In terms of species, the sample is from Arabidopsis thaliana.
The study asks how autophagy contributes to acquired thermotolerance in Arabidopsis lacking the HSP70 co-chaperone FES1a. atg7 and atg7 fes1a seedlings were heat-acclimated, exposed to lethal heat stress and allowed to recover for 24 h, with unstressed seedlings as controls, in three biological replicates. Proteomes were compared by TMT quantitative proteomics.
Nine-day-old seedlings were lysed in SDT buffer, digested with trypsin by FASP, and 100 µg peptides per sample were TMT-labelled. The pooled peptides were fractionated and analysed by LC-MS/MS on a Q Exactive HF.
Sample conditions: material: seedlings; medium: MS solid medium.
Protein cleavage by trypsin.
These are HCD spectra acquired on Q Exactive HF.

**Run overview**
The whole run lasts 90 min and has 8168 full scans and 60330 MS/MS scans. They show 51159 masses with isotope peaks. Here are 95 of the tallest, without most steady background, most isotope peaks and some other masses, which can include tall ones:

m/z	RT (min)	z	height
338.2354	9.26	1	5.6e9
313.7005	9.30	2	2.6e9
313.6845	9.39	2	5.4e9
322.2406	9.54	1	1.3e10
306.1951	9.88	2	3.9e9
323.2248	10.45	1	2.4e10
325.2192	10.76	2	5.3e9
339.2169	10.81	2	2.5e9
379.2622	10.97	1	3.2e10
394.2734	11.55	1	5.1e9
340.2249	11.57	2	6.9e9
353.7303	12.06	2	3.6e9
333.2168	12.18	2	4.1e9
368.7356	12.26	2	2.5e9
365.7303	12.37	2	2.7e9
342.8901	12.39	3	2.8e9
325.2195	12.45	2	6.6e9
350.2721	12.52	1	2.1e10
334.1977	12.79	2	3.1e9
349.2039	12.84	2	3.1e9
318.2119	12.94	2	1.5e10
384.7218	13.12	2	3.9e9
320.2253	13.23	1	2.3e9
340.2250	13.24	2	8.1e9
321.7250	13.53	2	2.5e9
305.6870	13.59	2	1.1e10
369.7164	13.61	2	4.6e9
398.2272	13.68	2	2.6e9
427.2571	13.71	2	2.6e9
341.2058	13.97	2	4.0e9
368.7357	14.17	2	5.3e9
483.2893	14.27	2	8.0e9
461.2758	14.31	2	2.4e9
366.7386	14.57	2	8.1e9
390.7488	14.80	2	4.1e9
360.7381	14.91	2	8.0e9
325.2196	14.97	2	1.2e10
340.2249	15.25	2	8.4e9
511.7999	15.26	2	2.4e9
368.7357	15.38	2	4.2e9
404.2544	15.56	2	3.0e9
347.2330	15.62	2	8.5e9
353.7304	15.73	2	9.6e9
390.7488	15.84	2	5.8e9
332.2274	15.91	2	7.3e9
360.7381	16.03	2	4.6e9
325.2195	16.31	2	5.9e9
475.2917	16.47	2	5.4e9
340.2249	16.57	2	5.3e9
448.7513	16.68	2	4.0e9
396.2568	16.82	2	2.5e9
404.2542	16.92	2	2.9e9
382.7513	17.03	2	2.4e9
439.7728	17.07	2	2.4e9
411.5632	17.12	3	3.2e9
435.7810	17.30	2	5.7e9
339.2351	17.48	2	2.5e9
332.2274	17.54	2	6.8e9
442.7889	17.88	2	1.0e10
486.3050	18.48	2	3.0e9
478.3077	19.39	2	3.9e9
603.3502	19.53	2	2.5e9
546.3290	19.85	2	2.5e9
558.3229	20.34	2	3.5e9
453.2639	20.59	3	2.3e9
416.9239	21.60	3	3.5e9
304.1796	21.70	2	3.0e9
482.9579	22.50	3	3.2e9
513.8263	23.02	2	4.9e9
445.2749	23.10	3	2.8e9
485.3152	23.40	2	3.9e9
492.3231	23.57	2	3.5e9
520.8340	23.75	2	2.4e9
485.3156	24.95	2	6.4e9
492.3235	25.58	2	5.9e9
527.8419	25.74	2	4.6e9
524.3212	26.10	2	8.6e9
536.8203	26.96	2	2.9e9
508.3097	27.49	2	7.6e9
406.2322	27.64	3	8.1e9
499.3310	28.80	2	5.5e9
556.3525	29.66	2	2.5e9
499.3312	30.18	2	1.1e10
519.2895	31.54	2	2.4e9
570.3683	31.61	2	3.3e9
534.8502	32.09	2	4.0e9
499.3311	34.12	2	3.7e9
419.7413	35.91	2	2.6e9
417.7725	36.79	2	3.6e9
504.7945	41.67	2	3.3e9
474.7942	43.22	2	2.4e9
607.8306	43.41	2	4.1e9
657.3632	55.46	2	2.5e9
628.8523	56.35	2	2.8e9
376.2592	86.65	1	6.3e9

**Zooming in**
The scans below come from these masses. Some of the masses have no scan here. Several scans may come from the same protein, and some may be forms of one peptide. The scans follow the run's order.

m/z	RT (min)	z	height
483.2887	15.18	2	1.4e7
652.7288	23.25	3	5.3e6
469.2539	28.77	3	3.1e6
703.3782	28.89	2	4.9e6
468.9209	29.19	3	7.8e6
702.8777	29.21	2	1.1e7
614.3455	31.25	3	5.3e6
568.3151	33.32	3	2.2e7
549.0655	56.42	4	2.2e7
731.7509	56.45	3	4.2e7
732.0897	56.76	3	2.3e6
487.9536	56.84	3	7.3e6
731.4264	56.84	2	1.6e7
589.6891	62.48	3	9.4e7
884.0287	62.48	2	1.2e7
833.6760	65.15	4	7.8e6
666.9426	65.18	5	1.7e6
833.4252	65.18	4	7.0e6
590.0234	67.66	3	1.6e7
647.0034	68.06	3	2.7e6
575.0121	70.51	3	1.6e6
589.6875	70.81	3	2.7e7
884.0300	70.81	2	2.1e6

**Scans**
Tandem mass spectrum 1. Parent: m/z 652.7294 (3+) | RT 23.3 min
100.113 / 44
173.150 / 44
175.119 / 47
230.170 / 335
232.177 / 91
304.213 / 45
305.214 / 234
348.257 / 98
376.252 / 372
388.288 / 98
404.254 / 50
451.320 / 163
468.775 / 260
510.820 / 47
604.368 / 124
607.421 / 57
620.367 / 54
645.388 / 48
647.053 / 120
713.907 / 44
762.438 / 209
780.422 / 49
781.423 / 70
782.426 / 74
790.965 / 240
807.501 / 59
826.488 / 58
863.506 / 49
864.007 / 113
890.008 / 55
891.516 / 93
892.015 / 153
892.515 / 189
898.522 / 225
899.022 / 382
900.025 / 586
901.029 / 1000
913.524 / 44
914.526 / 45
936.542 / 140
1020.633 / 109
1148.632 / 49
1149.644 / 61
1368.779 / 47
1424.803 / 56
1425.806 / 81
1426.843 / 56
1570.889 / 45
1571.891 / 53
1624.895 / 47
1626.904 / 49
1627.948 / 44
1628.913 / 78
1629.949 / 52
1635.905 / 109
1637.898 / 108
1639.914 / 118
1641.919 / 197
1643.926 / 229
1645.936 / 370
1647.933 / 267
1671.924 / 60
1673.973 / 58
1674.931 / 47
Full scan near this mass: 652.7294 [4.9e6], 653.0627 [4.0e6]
Plausible peptides:
1. [+304.2071]-APK[+304.2071]DEAERK[+304.2071] (0.98)
Peak assignments:
304.213,y2²⁺
305.214,tag ion
348.257,a1
376.252,b1
404.254,y4²⁺
451.320,y1
468.775,y5²⁺
510.820,b4²⁺
607.421,y2
645.388,internal PK[+304.2071]D
647.053,precursor-NH3³⁺
790.965,y8²⁺
807.501,y4
936.542,y5
1020.633,b4

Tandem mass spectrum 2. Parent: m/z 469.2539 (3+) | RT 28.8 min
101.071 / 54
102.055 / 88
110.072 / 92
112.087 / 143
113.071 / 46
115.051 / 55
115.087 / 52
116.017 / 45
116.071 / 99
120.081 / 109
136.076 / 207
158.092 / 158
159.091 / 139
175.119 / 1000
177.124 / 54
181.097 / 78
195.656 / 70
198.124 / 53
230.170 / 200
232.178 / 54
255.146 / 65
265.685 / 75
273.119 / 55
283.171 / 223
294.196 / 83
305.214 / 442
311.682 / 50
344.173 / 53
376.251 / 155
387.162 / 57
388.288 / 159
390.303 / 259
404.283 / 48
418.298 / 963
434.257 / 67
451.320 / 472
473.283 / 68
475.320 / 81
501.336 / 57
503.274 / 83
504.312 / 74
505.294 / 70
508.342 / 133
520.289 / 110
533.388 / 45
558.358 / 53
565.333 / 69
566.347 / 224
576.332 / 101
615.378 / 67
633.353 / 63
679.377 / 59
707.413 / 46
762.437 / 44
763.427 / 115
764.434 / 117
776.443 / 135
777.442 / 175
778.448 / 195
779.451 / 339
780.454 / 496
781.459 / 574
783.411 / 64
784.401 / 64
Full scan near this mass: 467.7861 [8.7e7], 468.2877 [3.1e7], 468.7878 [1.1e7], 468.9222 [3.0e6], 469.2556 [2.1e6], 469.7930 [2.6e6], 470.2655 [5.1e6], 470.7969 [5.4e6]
Plausible peptides:
1. [+304.2071]-IM[+15.9949]GGC[+57.0215]DK[+304.2071] at M+1 (0.99)
Peak assignments:
305.214,tag ion
390.303,a1
418.298,b1
451.320,y1
501.336,b2-CH4SO
558.358,b3-CH4SO
565.333,b2
566.347,y2
615.378,b4-CH4SO
679.377,b4

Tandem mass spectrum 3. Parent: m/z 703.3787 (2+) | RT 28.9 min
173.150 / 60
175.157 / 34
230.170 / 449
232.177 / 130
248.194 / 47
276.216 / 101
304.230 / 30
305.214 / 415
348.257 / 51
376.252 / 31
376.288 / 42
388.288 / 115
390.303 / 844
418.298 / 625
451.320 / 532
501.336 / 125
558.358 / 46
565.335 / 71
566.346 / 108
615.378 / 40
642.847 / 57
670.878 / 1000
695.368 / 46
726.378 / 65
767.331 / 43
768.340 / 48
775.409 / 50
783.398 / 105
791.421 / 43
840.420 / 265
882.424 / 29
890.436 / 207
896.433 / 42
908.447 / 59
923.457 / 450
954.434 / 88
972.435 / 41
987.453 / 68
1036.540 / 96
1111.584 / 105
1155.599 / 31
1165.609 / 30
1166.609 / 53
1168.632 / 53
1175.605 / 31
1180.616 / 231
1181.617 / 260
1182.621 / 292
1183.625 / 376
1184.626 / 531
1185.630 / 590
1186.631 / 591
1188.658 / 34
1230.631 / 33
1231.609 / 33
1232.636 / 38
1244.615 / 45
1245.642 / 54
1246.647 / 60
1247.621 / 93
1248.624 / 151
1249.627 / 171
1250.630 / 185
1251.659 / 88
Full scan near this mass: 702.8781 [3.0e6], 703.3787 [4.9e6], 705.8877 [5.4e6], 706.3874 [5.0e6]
Plausible peptides:
1. [+304.2071]-IM[+15.9949]GGC[+57.0215]DK[+304.2071] at M+1 (0.99)
Peak assignments:
305.214,tag ion
390.303,a1
418.298,b1
451.320,y1
501.336,b2-CH4SO
558.358,b3-CH4SO
565.335,b2
566.346,y2
615.378,b4-CH4SO
670.878,precursor-CH4SO²⁺
726.378,y3
775.409,b5-CH4SO
783.398,y4
840.420,y5
890.436,b6-CH4SO
923.457,y6-CH4SO
954.434,b6
987.453,y6

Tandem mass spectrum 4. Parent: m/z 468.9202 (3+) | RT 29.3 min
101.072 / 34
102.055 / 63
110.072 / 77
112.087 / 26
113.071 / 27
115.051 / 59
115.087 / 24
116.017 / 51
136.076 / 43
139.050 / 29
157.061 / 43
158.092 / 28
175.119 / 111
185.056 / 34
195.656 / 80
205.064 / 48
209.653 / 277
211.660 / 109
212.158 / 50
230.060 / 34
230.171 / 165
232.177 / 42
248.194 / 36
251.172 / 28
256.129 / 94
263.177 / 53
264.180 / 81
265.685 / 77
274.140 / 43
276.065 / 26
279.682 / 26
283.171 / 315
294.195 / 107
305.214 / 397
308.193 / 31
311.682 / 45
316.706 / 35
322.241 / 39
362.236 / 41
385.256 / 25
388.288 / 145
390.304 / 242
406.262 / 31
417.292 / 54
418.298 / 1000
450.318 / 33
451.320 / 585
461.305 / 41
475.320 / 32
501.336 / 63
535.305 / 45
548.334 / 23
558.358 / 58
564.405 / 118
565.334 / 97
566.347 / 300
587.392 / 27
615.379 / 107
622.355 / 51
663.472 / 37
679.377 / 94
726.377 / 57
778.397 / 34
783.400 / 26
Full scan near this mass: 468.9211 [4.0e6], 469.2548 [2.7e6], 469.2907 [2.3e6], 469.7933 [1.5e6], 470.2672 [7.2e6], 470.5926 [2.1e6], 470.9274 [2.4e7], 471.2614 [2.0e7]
Plausible peptides:
1. [+304.2071]-IM[+15.9949]GGC[+57.0215]DK[+304.2071] (0.99)
Peak assignments:
305.214,tag ion
390.304,a1
418.298,b1
451.320,y1
501.336,b2-CH4SO
548.334,y2-H2O
558.358,b3-CH4SO
565.334,b2
566.347,y2
615.379,b4-CH4SO
622.355,b3
679.377,b4
726.377,y3
783.400,y4

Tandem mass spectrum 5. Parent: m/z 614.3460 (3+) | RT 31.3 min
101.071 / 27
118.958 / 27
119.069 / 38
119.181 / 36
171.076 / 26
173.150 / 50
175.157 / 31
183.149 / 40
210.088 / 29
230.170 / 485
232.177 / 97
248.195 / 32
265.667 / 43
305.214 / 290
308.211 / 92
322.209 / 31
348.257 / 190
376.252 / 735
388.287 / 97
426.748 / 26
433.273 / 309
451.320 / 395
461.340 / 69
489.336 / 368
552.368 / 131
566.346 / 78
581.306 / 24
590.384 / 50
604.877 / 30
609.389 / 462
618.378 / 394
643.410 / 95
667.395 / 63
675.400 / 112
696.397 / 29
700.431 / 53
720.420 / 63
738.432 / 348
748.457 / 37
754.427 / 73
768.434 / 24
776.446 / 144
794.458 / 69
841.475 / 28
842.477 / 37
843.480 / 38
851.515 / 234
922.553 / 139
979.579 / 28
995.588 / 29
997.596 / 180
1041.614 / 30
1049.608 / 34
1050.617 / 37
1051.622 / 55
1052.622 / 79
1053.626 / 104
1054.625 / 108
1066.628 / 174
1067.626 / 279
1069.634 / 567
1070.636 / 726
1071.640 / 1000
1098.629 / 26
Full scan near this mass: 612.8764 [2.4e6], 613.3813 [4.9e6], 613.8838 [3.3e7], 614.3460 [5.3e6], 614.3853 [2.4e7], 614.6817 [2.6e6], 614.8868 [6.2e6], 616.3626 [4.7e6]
Plausible peptides:
1. [+304.2071]-QPIGTSAQSTDK[+304.2071] (0.90)
Peak assignments:
101.071,imm(Q)
305.214,tag ion
433.273,b1
451.320,y1
566.346,y2
643.410,b3
667.395,y3
700.431,b4
754.427,y4

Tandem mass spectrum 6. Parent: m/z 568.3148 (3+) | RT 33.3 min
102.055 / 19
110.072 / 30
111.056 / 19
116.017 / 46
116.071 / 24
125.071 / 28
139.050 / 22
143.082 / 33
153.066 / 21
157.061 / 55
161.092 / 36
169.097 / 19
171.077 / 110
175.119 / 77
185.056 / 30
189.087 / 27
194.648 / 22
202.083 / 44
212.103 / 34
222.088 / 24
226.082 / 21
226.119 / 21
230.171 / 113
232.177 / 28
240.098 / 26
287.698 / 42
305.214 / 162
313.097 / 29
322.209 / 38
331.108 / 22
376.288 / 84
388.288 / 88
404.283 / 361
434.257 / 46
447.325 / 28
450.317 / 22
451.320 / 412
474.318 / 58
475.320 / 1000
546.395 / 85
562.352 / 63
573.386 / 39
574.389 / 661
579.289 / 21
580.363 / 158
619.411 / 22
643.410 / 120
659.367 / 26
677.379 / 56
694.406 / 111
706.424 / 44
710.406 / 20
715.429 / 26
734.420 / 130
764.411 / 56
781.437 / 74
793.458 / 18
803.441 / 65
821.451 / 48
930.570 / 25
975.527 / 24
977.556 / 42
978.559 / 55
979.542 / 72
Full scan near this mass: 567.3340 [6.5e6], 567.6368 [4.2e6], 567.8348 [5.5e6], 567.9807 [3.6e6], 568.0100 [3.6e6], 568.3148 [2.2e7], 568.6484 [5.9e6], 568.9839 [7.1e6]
Plausible peptides:
1. [+304.2071]-VAVC[+57.0215]STSNEK[+304.2071] (0.99)
Peak assignments:
102.055,imm(E)
161.092,internal ST-CO
171.077,internal ST-H2O
189.087,internal ST
202.083,internal SN
305.214,tag ion
376.288,a1
404.283,b1
447.325,a2
451.320,y1
475.320,b2
546.395,a3
562.352,y2-H2O
574.389,b3
580.363,y2
677.379,y3-NH3
694.406,y3
706.424,a4
734.420,b4
764.411,y4-NH3
781.437,y4
793.458,a5
803.441,b5-H2O
821.451,b5

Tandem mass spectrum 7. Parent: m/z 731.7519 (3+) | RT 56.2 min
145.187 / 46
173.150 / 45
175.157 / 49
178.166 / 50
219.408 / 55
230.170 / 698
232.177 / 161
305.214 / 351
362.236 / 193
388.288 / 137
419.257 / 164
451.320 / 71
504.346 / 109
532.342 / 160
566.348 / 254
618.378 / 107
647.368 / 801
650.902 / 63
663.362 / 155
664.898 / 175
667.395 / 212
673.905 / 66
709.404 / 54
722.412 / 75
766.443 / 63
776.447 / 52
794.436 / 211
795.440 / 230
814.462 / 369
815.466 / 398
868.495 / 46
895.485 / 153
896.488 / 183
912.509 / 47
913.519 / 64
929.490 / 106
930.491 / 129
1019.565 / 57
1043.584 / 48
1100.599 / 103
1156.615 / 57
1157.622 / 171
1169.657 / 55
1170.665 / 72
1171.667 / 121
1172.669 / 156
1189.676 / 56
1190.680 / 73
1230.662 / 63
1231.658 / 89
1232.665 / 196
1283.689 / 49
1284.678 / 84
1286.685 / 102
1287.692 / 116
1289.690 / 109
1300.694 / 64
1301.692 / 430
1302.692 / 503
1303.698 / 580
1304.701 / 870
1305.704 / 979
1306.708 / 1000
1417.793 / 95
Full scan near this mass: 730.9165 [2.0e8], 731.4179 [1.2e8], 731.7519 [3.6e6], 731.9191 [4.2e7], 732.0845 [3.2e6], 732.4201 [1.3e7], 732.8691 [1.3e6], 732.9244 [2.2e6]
Plausible peptides:
1. [+304.2071]-GVSDLPGLTDTEK[+304.2071]PR (0.60)
Peak assignments:
305.214,tag ion
362.236,b1
663.362,b4
709.404,y10²⁺
776.447,b5
912.509,b7-H2O
1417.793,y10

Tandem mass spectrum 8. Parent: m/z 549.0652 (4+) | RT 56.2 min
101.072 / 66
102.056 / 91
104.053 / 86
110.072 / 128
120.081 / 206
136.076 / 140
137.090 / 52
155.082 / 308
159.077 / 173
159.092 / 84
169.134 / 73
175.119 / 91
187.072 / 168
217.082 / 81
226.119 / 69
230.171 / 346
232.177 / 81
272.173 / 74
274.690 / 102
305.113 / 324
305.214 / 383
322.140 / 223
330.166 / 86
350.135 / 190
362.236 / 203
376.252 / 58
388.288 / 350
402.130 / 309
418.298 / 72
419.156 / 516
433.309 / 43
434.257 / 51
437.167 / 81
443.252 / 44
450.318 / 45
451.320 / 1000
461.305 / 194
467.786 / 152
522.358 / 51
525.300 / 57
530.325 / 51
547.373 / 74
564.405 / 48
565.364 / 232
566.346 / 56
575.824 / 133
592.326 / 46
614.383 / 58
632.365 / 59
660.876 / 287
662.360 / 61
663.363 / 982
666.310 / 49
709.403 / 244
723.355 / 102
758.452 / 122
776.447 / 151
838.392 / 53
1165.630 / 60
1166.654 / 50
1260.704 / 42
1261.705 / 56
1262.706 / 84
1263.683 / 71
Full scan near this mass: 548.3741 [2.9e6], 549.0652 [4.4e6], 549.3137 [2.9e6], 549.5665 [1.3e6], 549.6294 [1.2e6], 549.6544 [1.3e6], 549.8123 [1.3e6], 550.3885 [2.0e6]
Plausible peptides:
1. [+304.2071]-GVSDLPGLTDTEK[+304.2071]PR (0.99)
Peak assignments:
102.056,imm(E)
175.119,y1
272.173,y2
305.214,tag ion
330.166,internal LTD
362.236,b1
433.309,a2
461.305,b2
467.786,y5²⁺
525.300,y6²⁺
530.325,b3-H2O
575.824,y7²⁺
632.365,y8²⁺
660.876,y9²⁺
663.363,b4
709.403,y10²⁺
776.447,b5

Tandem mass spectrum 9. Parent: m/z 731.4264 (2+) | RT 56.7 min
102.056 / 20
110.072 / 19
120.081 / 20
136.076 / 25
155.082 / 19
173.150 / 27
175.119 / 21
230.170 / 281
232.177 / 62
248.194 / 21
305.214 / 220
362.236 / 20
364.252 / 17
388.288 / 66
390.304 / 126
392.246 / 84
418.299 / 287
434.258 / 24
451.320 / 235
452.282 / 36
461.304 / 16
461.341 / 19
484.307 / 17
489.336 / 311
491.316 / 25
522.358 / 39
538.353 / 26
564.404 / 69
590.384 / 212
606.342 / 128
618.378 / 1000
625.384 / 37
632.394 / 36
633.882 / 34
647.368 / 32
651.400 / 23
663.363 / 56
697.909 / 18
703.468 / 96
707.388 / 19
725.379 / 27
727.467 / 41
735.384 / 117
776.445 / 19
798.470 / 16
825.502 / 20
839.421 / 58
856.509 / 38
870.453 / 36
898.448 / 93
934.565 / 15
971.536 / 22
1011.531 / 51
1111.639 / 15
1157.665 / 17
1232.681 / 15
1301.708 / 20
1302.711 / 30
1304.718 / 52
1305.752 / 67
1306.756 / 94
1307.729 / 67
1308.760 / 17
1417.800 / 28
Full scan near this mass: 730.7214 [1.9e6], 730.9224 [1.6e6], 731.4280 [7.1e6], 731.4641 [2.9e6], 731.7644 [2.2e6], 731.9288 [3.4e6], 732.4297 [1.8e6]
Plausible peptides:
1. [+304.2071]-SVDEYLK[+304.2071] (0.99)
Peak assignments:
102.056,imm(E)
136.076,imm(Y)
305.214,tag ion
364.252,a1
392.246,b1
451.320,y1
491.316,b2
564.404,y2
606.342,b3
707.388,a4
727.467,y3
735.384,b4
856.509,y4
870.453,a5
898.448,b5
971.536,y5
1011.531,b6

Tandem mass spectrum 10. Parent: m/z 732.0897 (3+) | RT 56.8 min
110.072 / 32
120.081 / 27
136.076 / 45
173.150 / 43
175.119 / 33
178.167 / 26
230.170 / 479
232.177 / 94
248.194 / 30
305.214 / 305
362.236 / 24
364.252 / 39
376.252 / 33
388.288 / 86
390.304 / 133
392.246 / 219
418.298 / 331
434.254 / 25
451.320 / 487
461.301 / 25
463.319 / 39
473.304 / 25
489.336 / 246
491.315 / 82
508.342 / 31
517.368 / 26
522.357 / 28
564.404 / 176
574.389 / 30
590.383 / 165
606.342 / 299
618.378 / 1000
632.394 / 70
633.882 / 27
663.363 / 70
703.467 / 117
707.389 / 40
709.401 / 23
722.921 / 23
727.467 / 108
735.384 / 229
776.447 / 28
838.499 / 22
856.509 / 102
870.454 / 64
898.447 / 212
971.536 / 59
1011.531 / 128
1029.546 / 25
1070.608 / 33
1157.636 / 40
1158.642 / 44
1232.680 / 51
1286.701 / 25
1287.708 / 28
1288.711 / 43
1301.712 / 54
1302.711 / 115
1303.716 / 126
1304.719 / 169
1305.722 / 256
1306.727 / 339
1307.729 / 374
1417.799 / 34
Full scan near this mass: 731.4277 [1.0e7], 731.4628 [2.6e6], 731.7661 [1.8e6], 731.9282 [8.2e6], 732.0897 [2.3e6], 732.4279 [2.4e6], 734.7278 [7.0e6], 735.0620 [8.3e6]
Plausible peptides:
1. [+304.2071]-GVSDLPGLTDTEK[+304.2071]PR at M+1 (0.25)
Peak assignments:
175.119,y1
305.214,tag ion
362.236,b1
461.301,b2
663.363,b4
709.401,y10²⁺
776.447,b5
1303.716,y9-NH3
1304.719,y9-NH3+i
1305.722,y9-NH3+2i
1306.727,y9-NH3+3i
1417.799,y10

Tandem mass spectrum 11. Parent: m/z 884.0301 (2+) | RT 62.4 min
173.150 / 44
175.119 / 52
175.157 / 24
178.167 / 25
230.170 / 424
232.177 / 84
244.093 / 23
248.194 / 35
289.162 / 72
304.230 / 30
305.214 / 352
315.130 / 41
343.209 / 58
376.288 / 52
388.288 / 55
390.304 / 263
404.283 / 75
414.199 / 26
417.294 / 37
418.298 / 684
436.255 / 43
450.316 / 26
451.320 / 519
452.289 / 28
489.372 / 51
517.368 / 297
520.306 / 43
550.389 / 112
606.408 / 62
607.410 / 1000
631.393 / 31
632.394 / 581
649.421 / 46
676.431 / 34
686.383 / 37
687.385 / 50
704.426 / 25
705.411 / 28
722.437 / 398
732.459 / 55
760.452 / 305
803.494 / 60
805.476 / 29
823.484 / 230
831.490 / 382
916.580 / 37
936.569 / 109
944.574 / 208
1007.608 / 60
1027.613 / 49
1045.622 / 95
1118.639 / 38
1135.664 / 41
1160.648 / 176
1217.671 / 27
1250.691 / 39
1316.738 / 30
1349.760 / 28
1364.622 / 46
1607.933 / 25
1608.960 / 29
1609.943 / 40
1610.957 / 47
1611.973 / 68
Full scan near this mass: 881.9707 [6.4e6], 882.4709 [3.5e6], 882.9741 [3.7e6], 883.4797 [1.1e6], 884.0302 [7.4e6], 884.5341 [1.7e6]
Plausible peptides:
1. [+304.2071]-LVDQALTN[+0.9840]GVK[+304.2071] (0.99)
Peak assignments:
244.093,internal DQ
305.214,tag ion
315.130,internal DQA
390.304,a1
414.199,internal VDQA
418.298,b1
451.320,y1
489.372,a2
517.368,b2
550.389,y2
607.410,y3
632.394,b3
704.426,y4-H2O
705.411,y4-NH3
722.437,y4
732.459,a4
760.452,b4
803.494,a5
805.476,y5-H2O
823.484,y5
831.490,b5
916.580,a6
936.569,y6
944.574,b6
1007.608,y7
1027.613,b7-H2O
1045.622,b7
1118.639,y8-NH3
1135.664,y8
1160.648,b8
1217.671,b9
1250.691,y9
1316.738,b10
1349.760,y10

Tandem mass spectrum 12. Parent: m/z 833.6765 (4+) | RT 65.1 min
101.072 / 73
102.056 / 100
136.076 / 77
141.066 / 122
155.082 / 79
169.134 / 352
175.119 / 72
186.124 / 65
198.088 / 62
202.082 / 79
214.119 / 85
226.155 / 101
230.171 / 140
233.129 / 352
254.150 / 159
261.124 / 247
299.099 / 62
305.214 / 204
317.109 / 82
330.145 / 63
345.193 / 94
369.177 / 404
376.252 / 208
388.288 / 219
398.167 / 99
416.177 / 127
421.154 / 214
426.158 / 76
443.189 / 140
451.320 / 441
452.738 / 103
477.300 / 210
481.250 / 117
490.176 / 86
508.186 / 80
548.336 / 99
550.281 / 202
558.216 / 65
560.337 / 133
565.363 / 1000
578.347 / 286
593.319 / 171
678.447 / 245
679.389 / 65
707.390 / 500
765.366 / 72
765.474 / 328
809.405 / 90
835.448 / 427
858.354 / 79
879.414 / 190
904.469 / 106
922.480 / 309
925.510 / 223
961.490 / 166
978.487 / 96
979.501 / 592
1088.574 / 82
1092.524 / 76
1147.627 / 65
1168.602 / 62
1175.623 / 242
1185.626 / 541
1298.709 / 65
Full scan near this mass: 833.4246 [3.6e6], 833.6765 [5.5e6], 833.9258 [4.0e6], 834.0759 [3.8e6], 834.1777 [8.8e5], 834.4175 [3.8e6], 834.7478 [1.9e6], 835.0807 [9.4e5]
Plausible peptides:
1. [+304.2071]-ATTEQSGPVGGDNVDSNVLPYC[+57.0215]SINK[+304.2071] at M+1 (0.95)
Peak assignments:
101.072,imm(Q)
102.056,imm(E)
136.076,imm(Y)
155.082,internal GP
186.124,internal NV-CO
202.082,internal SN
214.119,internal NV
233.129,internal PY-CO
254.150,internal GPV
261.124,internal PY
299.099,internal DSN-H2O
305.214,tag ion
317.109,internal DSN
376.252,b1
416.177,internal NVDS
421.154,internal PYC[+57.0215]
451.320,y1
477.300,b2
508.186,internal PYC[+57.0215]S
548.336,y2-NH3
560.337,b3-H2O
565.363,y2
578.347,b3
593.319,y7²⁺
678.447,y3
707.390,b4
765.474,y4
835.448,b5
904.469,b6-H2O
922.480,b6
925.510,y5
961.490,b7-H2O
979.501,b7
1088.574,y6
1147.627,a9
1168.602,y7-NH3
1175.623,b9
1185.626,y7
1298.709,y8

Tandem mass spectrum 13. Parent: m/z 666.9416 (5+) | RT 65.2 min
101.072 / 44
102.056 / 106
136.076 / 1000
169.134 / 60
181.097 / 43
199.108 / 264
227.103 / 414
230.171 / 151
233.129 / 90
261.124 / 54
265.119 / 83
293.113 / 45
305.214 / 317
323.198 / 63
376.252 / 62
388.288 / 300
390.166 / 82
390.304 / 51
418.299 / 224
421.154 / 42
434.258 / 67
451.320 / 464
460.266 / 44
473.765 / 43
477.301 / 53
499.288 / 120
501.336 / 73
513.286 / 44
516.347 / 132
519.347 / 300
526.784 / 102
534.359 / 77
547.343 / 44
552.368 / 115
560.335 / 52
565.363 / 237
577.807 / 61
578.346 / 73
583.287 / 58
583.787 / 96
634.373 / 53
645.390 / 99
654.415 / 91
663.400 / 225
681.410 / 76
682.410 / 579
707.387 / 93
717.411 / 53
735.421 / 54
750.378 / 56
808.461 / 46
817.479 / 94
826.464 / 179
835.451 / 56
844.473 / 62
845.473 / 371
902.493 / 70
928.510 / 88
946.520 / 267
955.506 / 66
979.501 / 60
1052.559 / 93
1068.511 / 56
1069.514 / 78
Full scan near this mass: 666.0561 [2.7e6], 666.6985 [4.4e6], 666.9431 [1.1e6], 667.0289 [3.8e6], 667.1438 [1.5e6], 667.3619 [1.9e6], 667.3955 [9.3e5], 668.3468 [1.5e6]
Plausible peptides:
1. [+304.2071]-ATTEQSGPVGGDNVDSNVLPYC[+57.0215]SINK[+304.2071] (0.90)
Peak assignments:
101.072,imm(Q)
102.056,imm(E)
136.076,imm(Y)
305.214,tag ion
376.252,b1
421.154,internal PYC[+57.0215]
451.320,y1
477.301,b2
560.335,b3-H2O
565.363,y2
578.346,b3
707.387,b4
835.451,b5
979.501,b7

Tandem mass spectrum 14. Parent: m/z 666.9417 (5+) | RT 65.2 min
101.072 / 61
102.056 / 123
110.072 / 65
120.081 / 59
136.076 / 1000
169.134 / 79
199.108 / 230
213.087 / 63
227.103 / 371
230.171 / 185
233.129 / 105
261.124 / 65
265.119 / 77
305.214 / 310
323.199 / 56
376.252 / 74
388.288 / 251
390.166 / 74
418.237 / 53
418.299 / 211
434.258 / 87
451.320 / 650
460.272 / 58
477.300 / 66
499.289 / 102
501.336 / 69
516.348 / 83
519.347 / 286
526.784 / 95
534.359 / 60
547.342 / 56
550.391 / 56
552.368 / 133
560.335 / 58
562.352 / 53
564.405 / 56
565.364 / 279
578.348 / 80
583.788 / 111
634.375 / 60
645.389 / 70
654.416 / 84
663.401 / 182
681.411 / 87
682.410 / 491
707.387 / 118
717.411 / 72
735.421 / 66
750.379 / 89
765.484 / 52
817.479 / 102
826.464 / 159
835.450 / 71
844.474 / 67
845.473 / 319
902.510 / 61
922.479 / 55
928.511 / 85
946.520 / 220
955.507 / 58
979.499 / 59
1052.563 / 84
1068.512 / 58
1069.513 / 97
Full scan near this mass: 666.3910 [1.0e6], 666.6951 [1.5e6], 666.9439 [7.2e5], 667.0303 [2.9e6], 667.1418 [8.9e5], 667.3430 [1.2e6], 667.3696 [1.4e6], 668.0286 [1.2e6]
Same precursor as scan 13 and at about the same time. Recurring here: scan 13's b1, b2, b3, b4, b5, b7, y1 and y2.
Plausible peptides:
1. [+304.2071]-ATTEQSGPVGGDNVDSNVLPYC[+57.0215]SINK[+304.2071] (0.90)
Peak assignments:
101.072,imm(Q)
102.056,imm(E)
136.076,imm(Y)
305.214,tag ion
376.252,b1
451.320,y1
477.300,b2
560.335,b3-H2O
565.364,y2
578.348,b3
707.387,b4
765.484,y4
835.450,b5
922.479,b6
979.499,b7

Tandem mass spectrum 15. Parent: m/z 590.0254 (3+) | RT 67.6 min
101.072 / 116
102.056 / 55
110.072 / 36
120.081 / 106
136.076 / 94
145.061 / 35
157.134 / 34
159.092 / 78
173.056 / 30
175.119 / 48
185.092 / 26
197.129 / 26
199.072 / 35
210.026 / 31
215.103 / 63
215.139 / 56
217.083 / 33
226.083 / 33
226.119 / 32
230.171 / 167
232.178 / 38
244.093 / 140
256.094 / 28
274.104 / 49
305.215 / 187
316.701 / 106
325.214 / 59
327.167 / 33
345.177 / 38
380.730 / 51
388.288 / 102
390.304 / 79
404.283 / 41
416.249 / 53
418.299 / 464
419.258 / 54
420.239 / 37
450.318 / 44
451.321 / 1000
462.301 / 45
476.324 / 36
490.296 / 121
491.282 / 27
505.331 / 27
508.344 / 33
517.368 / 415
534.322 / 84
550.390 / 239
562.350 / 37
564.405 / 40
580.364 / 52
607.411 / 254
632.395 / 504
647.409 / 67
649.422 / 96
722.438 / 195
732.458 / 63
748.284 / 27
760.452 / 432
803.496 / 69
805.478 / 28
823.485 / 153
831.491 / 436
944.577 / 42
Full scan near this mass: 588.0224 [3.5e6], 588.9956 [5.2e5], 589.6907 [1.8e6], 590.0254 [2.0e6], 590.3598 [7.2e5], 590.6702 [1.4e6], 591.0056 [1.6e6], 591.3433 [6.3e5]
Plausible peptides:
1. [+304.2071]-LVDQALTN[+0.9840]GVK[+304.2071] at M+1 (0.90)
Peak assignments:
101.072,imm(Q)
145.061,internal N[+0.9840]G-CO
173.056,internal N[+0.9840]G
197.129,internal LT-H2O
199.072,internal TN[+0.9840]-H2O
215.103,internal VD
215.139,internal LT
217.083,internal TN[+0.9840]
244.093,internal DQ
256.094,internal TN[+0.9840]G-H2O
274.104,internal TN[+0.9840]G
305.215,tag ion
390.304,a1
418.299,b1
451.321,y1
517.368,b2
550.390,y2
607.411,y3
632.395,b3
722.438,y4
732.458,a4
760.452,b4
803.496,a5
805.478,y5-H2O
823.485,y5
831.491,b5
944.577,b6

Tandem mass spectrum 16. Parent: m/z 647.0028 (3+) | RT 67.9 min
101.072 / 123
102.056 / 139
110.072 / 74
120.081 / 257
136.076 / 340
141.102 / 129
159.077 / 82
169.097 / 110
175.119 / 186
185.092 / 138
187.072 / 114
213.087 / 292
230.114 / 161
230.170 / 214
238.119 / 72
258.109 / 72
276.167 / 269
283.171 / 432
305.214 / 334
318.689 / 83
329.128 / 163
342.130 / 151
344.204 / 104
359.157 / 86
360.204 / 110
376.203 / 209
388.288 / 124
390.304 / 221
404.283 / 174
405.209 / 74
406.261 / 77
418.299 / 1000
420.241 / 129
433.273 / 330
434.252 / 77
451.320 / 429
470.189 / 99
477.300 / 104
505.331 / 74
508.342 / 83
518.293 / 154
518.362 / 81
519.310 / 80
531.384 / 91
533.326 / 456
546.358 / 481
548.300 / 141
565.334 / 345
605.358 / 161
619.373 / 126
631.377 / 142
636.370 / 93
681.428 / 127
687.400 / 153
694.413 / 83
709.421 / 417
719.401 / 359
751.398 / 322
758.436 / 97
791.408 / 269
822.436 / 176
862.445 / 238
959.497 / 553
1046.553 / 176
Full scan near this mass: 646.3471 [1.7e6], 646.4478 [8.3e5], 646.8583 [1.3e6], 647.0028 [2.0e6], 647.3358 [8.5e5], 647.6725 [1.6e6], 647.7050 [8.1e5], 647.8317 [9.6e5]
Plausible peptides:
1. [+304.2071]-LM[+15.9949]ADAASPAC[+57.0215]ILETR (0.99)
Peak assignments:
102.056,imm(E)
175.119,y1
230.114,internal AAS
258.109,internal ADA
276.167,y2
305.214,tag ion
329.128,internal PAC[+57.0215]
390.304,a1
405.209,y3
418.299,b1
518.293,y4
565.334,b2
631.377,y5
636.370,b3
687.400,b4-CH4SO
751.398,b4
758.436,b5-CH4SO
791.408,y6
822.436,b5
862.445,y7
959.497,y8

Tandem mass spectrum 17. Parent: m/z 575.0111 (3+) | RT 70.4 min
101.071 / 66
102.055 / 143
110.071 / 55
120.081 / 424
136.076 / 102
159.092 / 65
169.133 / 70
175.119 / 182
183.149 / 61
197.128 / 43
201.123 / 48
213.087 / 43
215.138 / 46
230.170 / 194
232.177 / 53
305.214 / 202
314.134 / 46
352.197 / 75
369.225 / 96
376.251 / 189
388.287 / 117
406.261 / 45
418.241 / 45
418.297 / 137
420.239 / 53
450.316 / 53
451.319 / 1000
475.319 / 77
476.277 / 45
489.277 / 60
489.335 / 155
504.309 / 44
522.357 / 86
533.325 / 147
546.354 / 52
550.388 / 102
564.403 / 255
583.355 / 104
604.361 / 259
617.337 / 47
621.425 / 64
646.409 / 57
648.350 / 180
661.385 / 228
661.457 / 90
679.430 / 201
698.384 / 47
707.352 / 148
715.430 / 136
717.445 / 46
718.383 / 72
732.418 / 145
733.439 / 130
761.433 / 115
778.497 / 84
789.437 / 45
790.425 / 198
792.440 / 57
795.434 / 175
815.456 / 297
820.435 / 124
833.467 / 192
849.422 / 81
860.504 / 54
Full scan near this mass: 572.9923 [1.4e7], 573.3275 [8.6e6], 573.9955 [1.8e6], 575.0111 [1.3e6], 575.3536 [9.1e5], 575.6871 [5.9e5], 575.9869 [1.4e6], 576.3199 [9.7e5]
Plausible peptides:
1. [+304.2071]-LQDELAQAVK[+304.2071] (0.85)
Peak assignments:
101.071,imm(Q)
102.055,imm(E)
305.214,tag ion
418.297,b1
451.319,y1
546.354,b2
550.388,y2
621.425,y3
661.385,b3
790.425,b4

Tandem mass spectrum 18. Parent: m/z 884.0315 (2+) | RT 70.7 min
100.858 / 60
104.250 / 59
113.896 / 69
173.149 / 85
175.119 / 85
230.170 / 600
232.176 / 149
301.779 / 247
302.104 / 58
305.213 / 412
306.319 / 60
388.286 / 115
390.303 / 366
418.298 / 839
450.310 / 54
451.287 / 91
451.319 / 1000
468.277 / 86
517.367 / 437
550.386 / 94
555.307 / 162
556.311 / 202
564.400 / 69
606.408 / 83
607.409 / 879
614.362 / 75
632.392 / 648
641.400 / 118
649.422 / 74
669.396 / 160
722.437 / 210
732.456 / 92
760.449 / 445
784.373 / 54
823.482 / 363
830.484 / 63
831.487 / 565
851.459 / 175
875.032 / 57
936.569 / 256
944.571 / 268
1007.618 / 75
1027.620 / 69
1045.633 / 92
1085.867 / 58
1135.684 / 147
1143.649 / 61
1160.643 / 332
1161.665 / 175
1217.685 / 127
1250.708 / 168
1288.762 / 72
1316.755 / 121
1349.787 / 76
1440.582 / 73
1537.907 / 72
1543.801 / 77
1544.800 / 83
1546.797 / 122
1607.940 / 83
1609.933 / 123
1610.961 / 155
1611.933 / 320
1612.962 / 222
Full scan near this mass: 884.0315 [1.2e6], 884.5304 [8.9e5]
The same precursor as scan 11, but 8 min later. The peaks in common include that scan's b9, y1, y2, y3, y4, y5, y6 and y7.
Plausible peptides:
1. [+304.2071]-LVDQALTN[+0.9840]GVK[+304.2071] (0.99)
Peak assignments:
305.213,tag ion
390.303,a1
418.298,b1
451.319,y1
517.367,b2
550.386,y2
607.409,y3
632.392,b3
722.437,y4
732.456,a4
760.449,b4
823.482,y5
831.487,b5
875.032,precursor-H2O²⁺
936.569,y6
944.571,b6
1007.618,y7
1027.620,b7-H2O
1045.633,b7
1160.643,b8
1217.685,b9

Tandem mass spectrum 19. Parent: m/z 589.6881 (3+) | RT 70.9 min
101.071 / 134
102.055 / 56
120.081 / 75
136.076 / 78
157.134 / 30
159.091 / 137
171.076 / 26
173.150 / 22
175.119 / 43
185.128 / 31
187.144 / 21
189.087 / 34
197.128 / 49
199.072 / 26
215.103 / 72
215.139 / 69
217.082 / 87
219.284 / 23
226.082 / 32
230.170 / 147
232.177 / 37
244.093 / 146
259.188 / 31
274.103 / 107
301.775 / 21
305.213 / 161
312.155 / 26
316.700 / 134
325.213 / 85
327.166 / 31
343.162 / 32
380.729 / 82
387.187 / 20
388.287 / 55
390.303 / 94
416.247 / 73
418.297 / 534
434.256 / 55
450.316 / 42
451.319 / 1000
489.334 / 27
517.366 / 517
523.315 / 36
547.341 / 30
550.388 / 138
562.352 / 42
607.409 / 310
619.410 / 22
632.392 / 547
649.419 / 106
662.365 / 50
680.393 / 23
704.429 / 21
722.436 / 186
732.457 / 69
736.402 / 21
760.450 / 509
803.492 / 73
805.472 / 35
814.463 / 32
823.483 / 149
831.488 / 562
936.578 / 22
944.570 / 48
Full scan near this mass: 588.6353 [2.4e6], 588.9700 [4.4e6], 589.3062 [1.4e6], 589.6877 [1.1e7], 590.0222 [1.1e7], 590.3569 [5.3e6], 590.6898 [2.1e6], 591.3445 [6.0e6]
The same neutral mass as scan 11, in a different charge state, but 8 min later. Shared peaks include that scan's b4, b5, b6, y1, y2, y3, y4 and y5.
Plausible peptides:
1. [+304.2071]-LVDQALTN[+0.9840]GVK[+304.2071] (0.99)
Peak assignments:
101.071,imm(Q)
157.134,internal AL-CO
185.128,internal AL
187.144,internal LT-CO
189.087,internal TN[+0.9840]-CO
197.128,internal LT-H2O
199.072,internal TN[+0.9840]-H2O
215.103,internal VD
215.139,internal LT
217.082,internal TN[+0.9840]
244.093,internal DQ
274.103,internal TN[+0.9840]G
305.213,tag ion
343.162,internal VDQ
387.187,internal LTN[+0.9840]G
390.303,a1
418.297,b1
451.319,y1
517.366,b2
550.388,y2
607.409,y3
632.392,b3
704.429,y4-H2O
722.436,y4
732.457,a4
760.450,b4
803.492,a5
805.472,y5-H2O
814.463,b5-NH3
823.483,y5
831.488,b5
944.570,b6

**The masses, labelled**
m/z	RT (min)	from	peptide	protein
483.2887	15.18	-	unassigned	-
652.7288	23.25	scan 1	[+304.2071]-APK[+304.2071]DEAERK[+304.2071]	CBBY
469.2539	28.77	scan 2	[+304.2071]-IM[+15.9949]GGC[+57.0215]DK[+304.2071] at M+1	RPS6B
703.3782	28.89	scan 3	[+304.2071]-IM[+15.9949]GGC[+57.0215]DK[+304.2071] at M+1	RPS6B
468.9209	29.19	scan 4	[+304.2071]-IM[+15.9949]GGC[+57.0215]DK[+304.2071]	RPS6B
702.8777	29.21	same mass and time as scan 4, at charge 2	[+304.2071]-IM[+15.9949]GGC[+57.0215]DK[+304.2071]	RPS6B
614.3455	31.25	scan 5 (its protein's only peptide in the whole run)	[+304.2071]-QPIGTSAQSTDK[+304.2071]	PIP1.4 (rests on one peptide)
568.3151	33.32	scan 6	[+304.2071]-VAVC[+57.0215]STSNEK[+304.2071]	CBBY
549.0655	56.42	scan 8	[+304.2071]-GVSDLPGLTDTEK[+304.2071]PR	RPS6B
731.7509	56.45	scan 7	[+304.2071]-GVSDLPGLTDTEK[+304.2071]PR (uncertain)	RPS6B, if the peptide is right
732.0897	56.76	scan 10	[+304.2071]-GVSDLPGLTDTEK[+304.2071]PR at M+1 (only a guess)	RPS6B, if the peptide is right
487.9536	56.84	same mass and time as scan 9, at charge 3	[+304.2071]-SVDEYLK[+304.2071]	QPT
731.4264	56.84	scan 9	[+304.2071]-SVDEYLK[+304.2071]	QPT
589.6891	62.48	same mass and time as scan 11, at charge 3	[+304.2071]-LVDQALTN[+0.9840]GVK[+304.2071]	CBBY
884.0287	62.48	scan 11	[+304.2071]-LVDQALTN[+0.9840]GVK[+304.2071]	CBBY
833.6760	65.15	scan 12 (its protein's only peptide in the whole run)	[+304.2071]-ATTEQSGPVGGDNVDSNVLPYC[+57.0215]SINK[+304.2071] at M+1	PGRL1A (rests on one peptide)
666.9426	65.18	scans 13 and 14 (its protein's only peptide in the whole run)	[+304.2071]-ATTEQSGPVGGDNVDSNVLPYC[+57.0215]SINK[+304.2071]	PGRL1A (rests on one peptide)
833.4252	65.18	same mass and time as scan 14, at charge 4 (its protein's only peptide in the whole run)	[+304.2071]-ATTEQSGPVGGDNVDSNVLPYC[+57.0215]SINK[+304.2071]	PGRL1A (rests on one peptide)
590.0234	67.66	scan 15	[+304.2071]-LVDQALTN[+0.9840]GVK[+304.2071] at M+1	CBBY
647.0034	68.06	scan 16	[+304.2071]-LM[+15.9949]ADAASPAC[+57.0215]ILETR	QPT
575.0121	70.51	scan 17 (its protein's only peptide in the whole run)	[+304.2071]-LQDELAQAVK[+304.2071]	DDT domain-containing protein (A0A654G699) (rests on one peptide)
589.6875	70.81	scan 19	[+304.2071]-LVDQALTN[+0.9840]GVK[+304.2071]	CBBY
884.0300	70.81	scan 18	[+304.2071]-LVDQALTN[+0.9840]GVK[+304.2071]	CBBY

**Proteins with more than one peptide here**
- Scans 1, 6, 11, 15, 18 and 19: 3 peptides of CBBY-like protein (CBBY, Q94K71). These scans cover residues 143-151 and 183-203 of its 319 residues.
- Scans 2, 3, 4 and 8: 2 peptides of Small ribosomal subunit protein eS6y (RPS6B, P51430). These scans cover residues 52-58 and 119-133 of its 249 residues. Scans 7 and 10 may belong here too.
- Scans 9 and 16: 2 peptides of Nicotinate-nucleotide pyrophosphorylase [carboxylating], chloroplastic (QPT, Q9ZU32). These scans cover residues 157-171 and 220-226 of its 348 residues.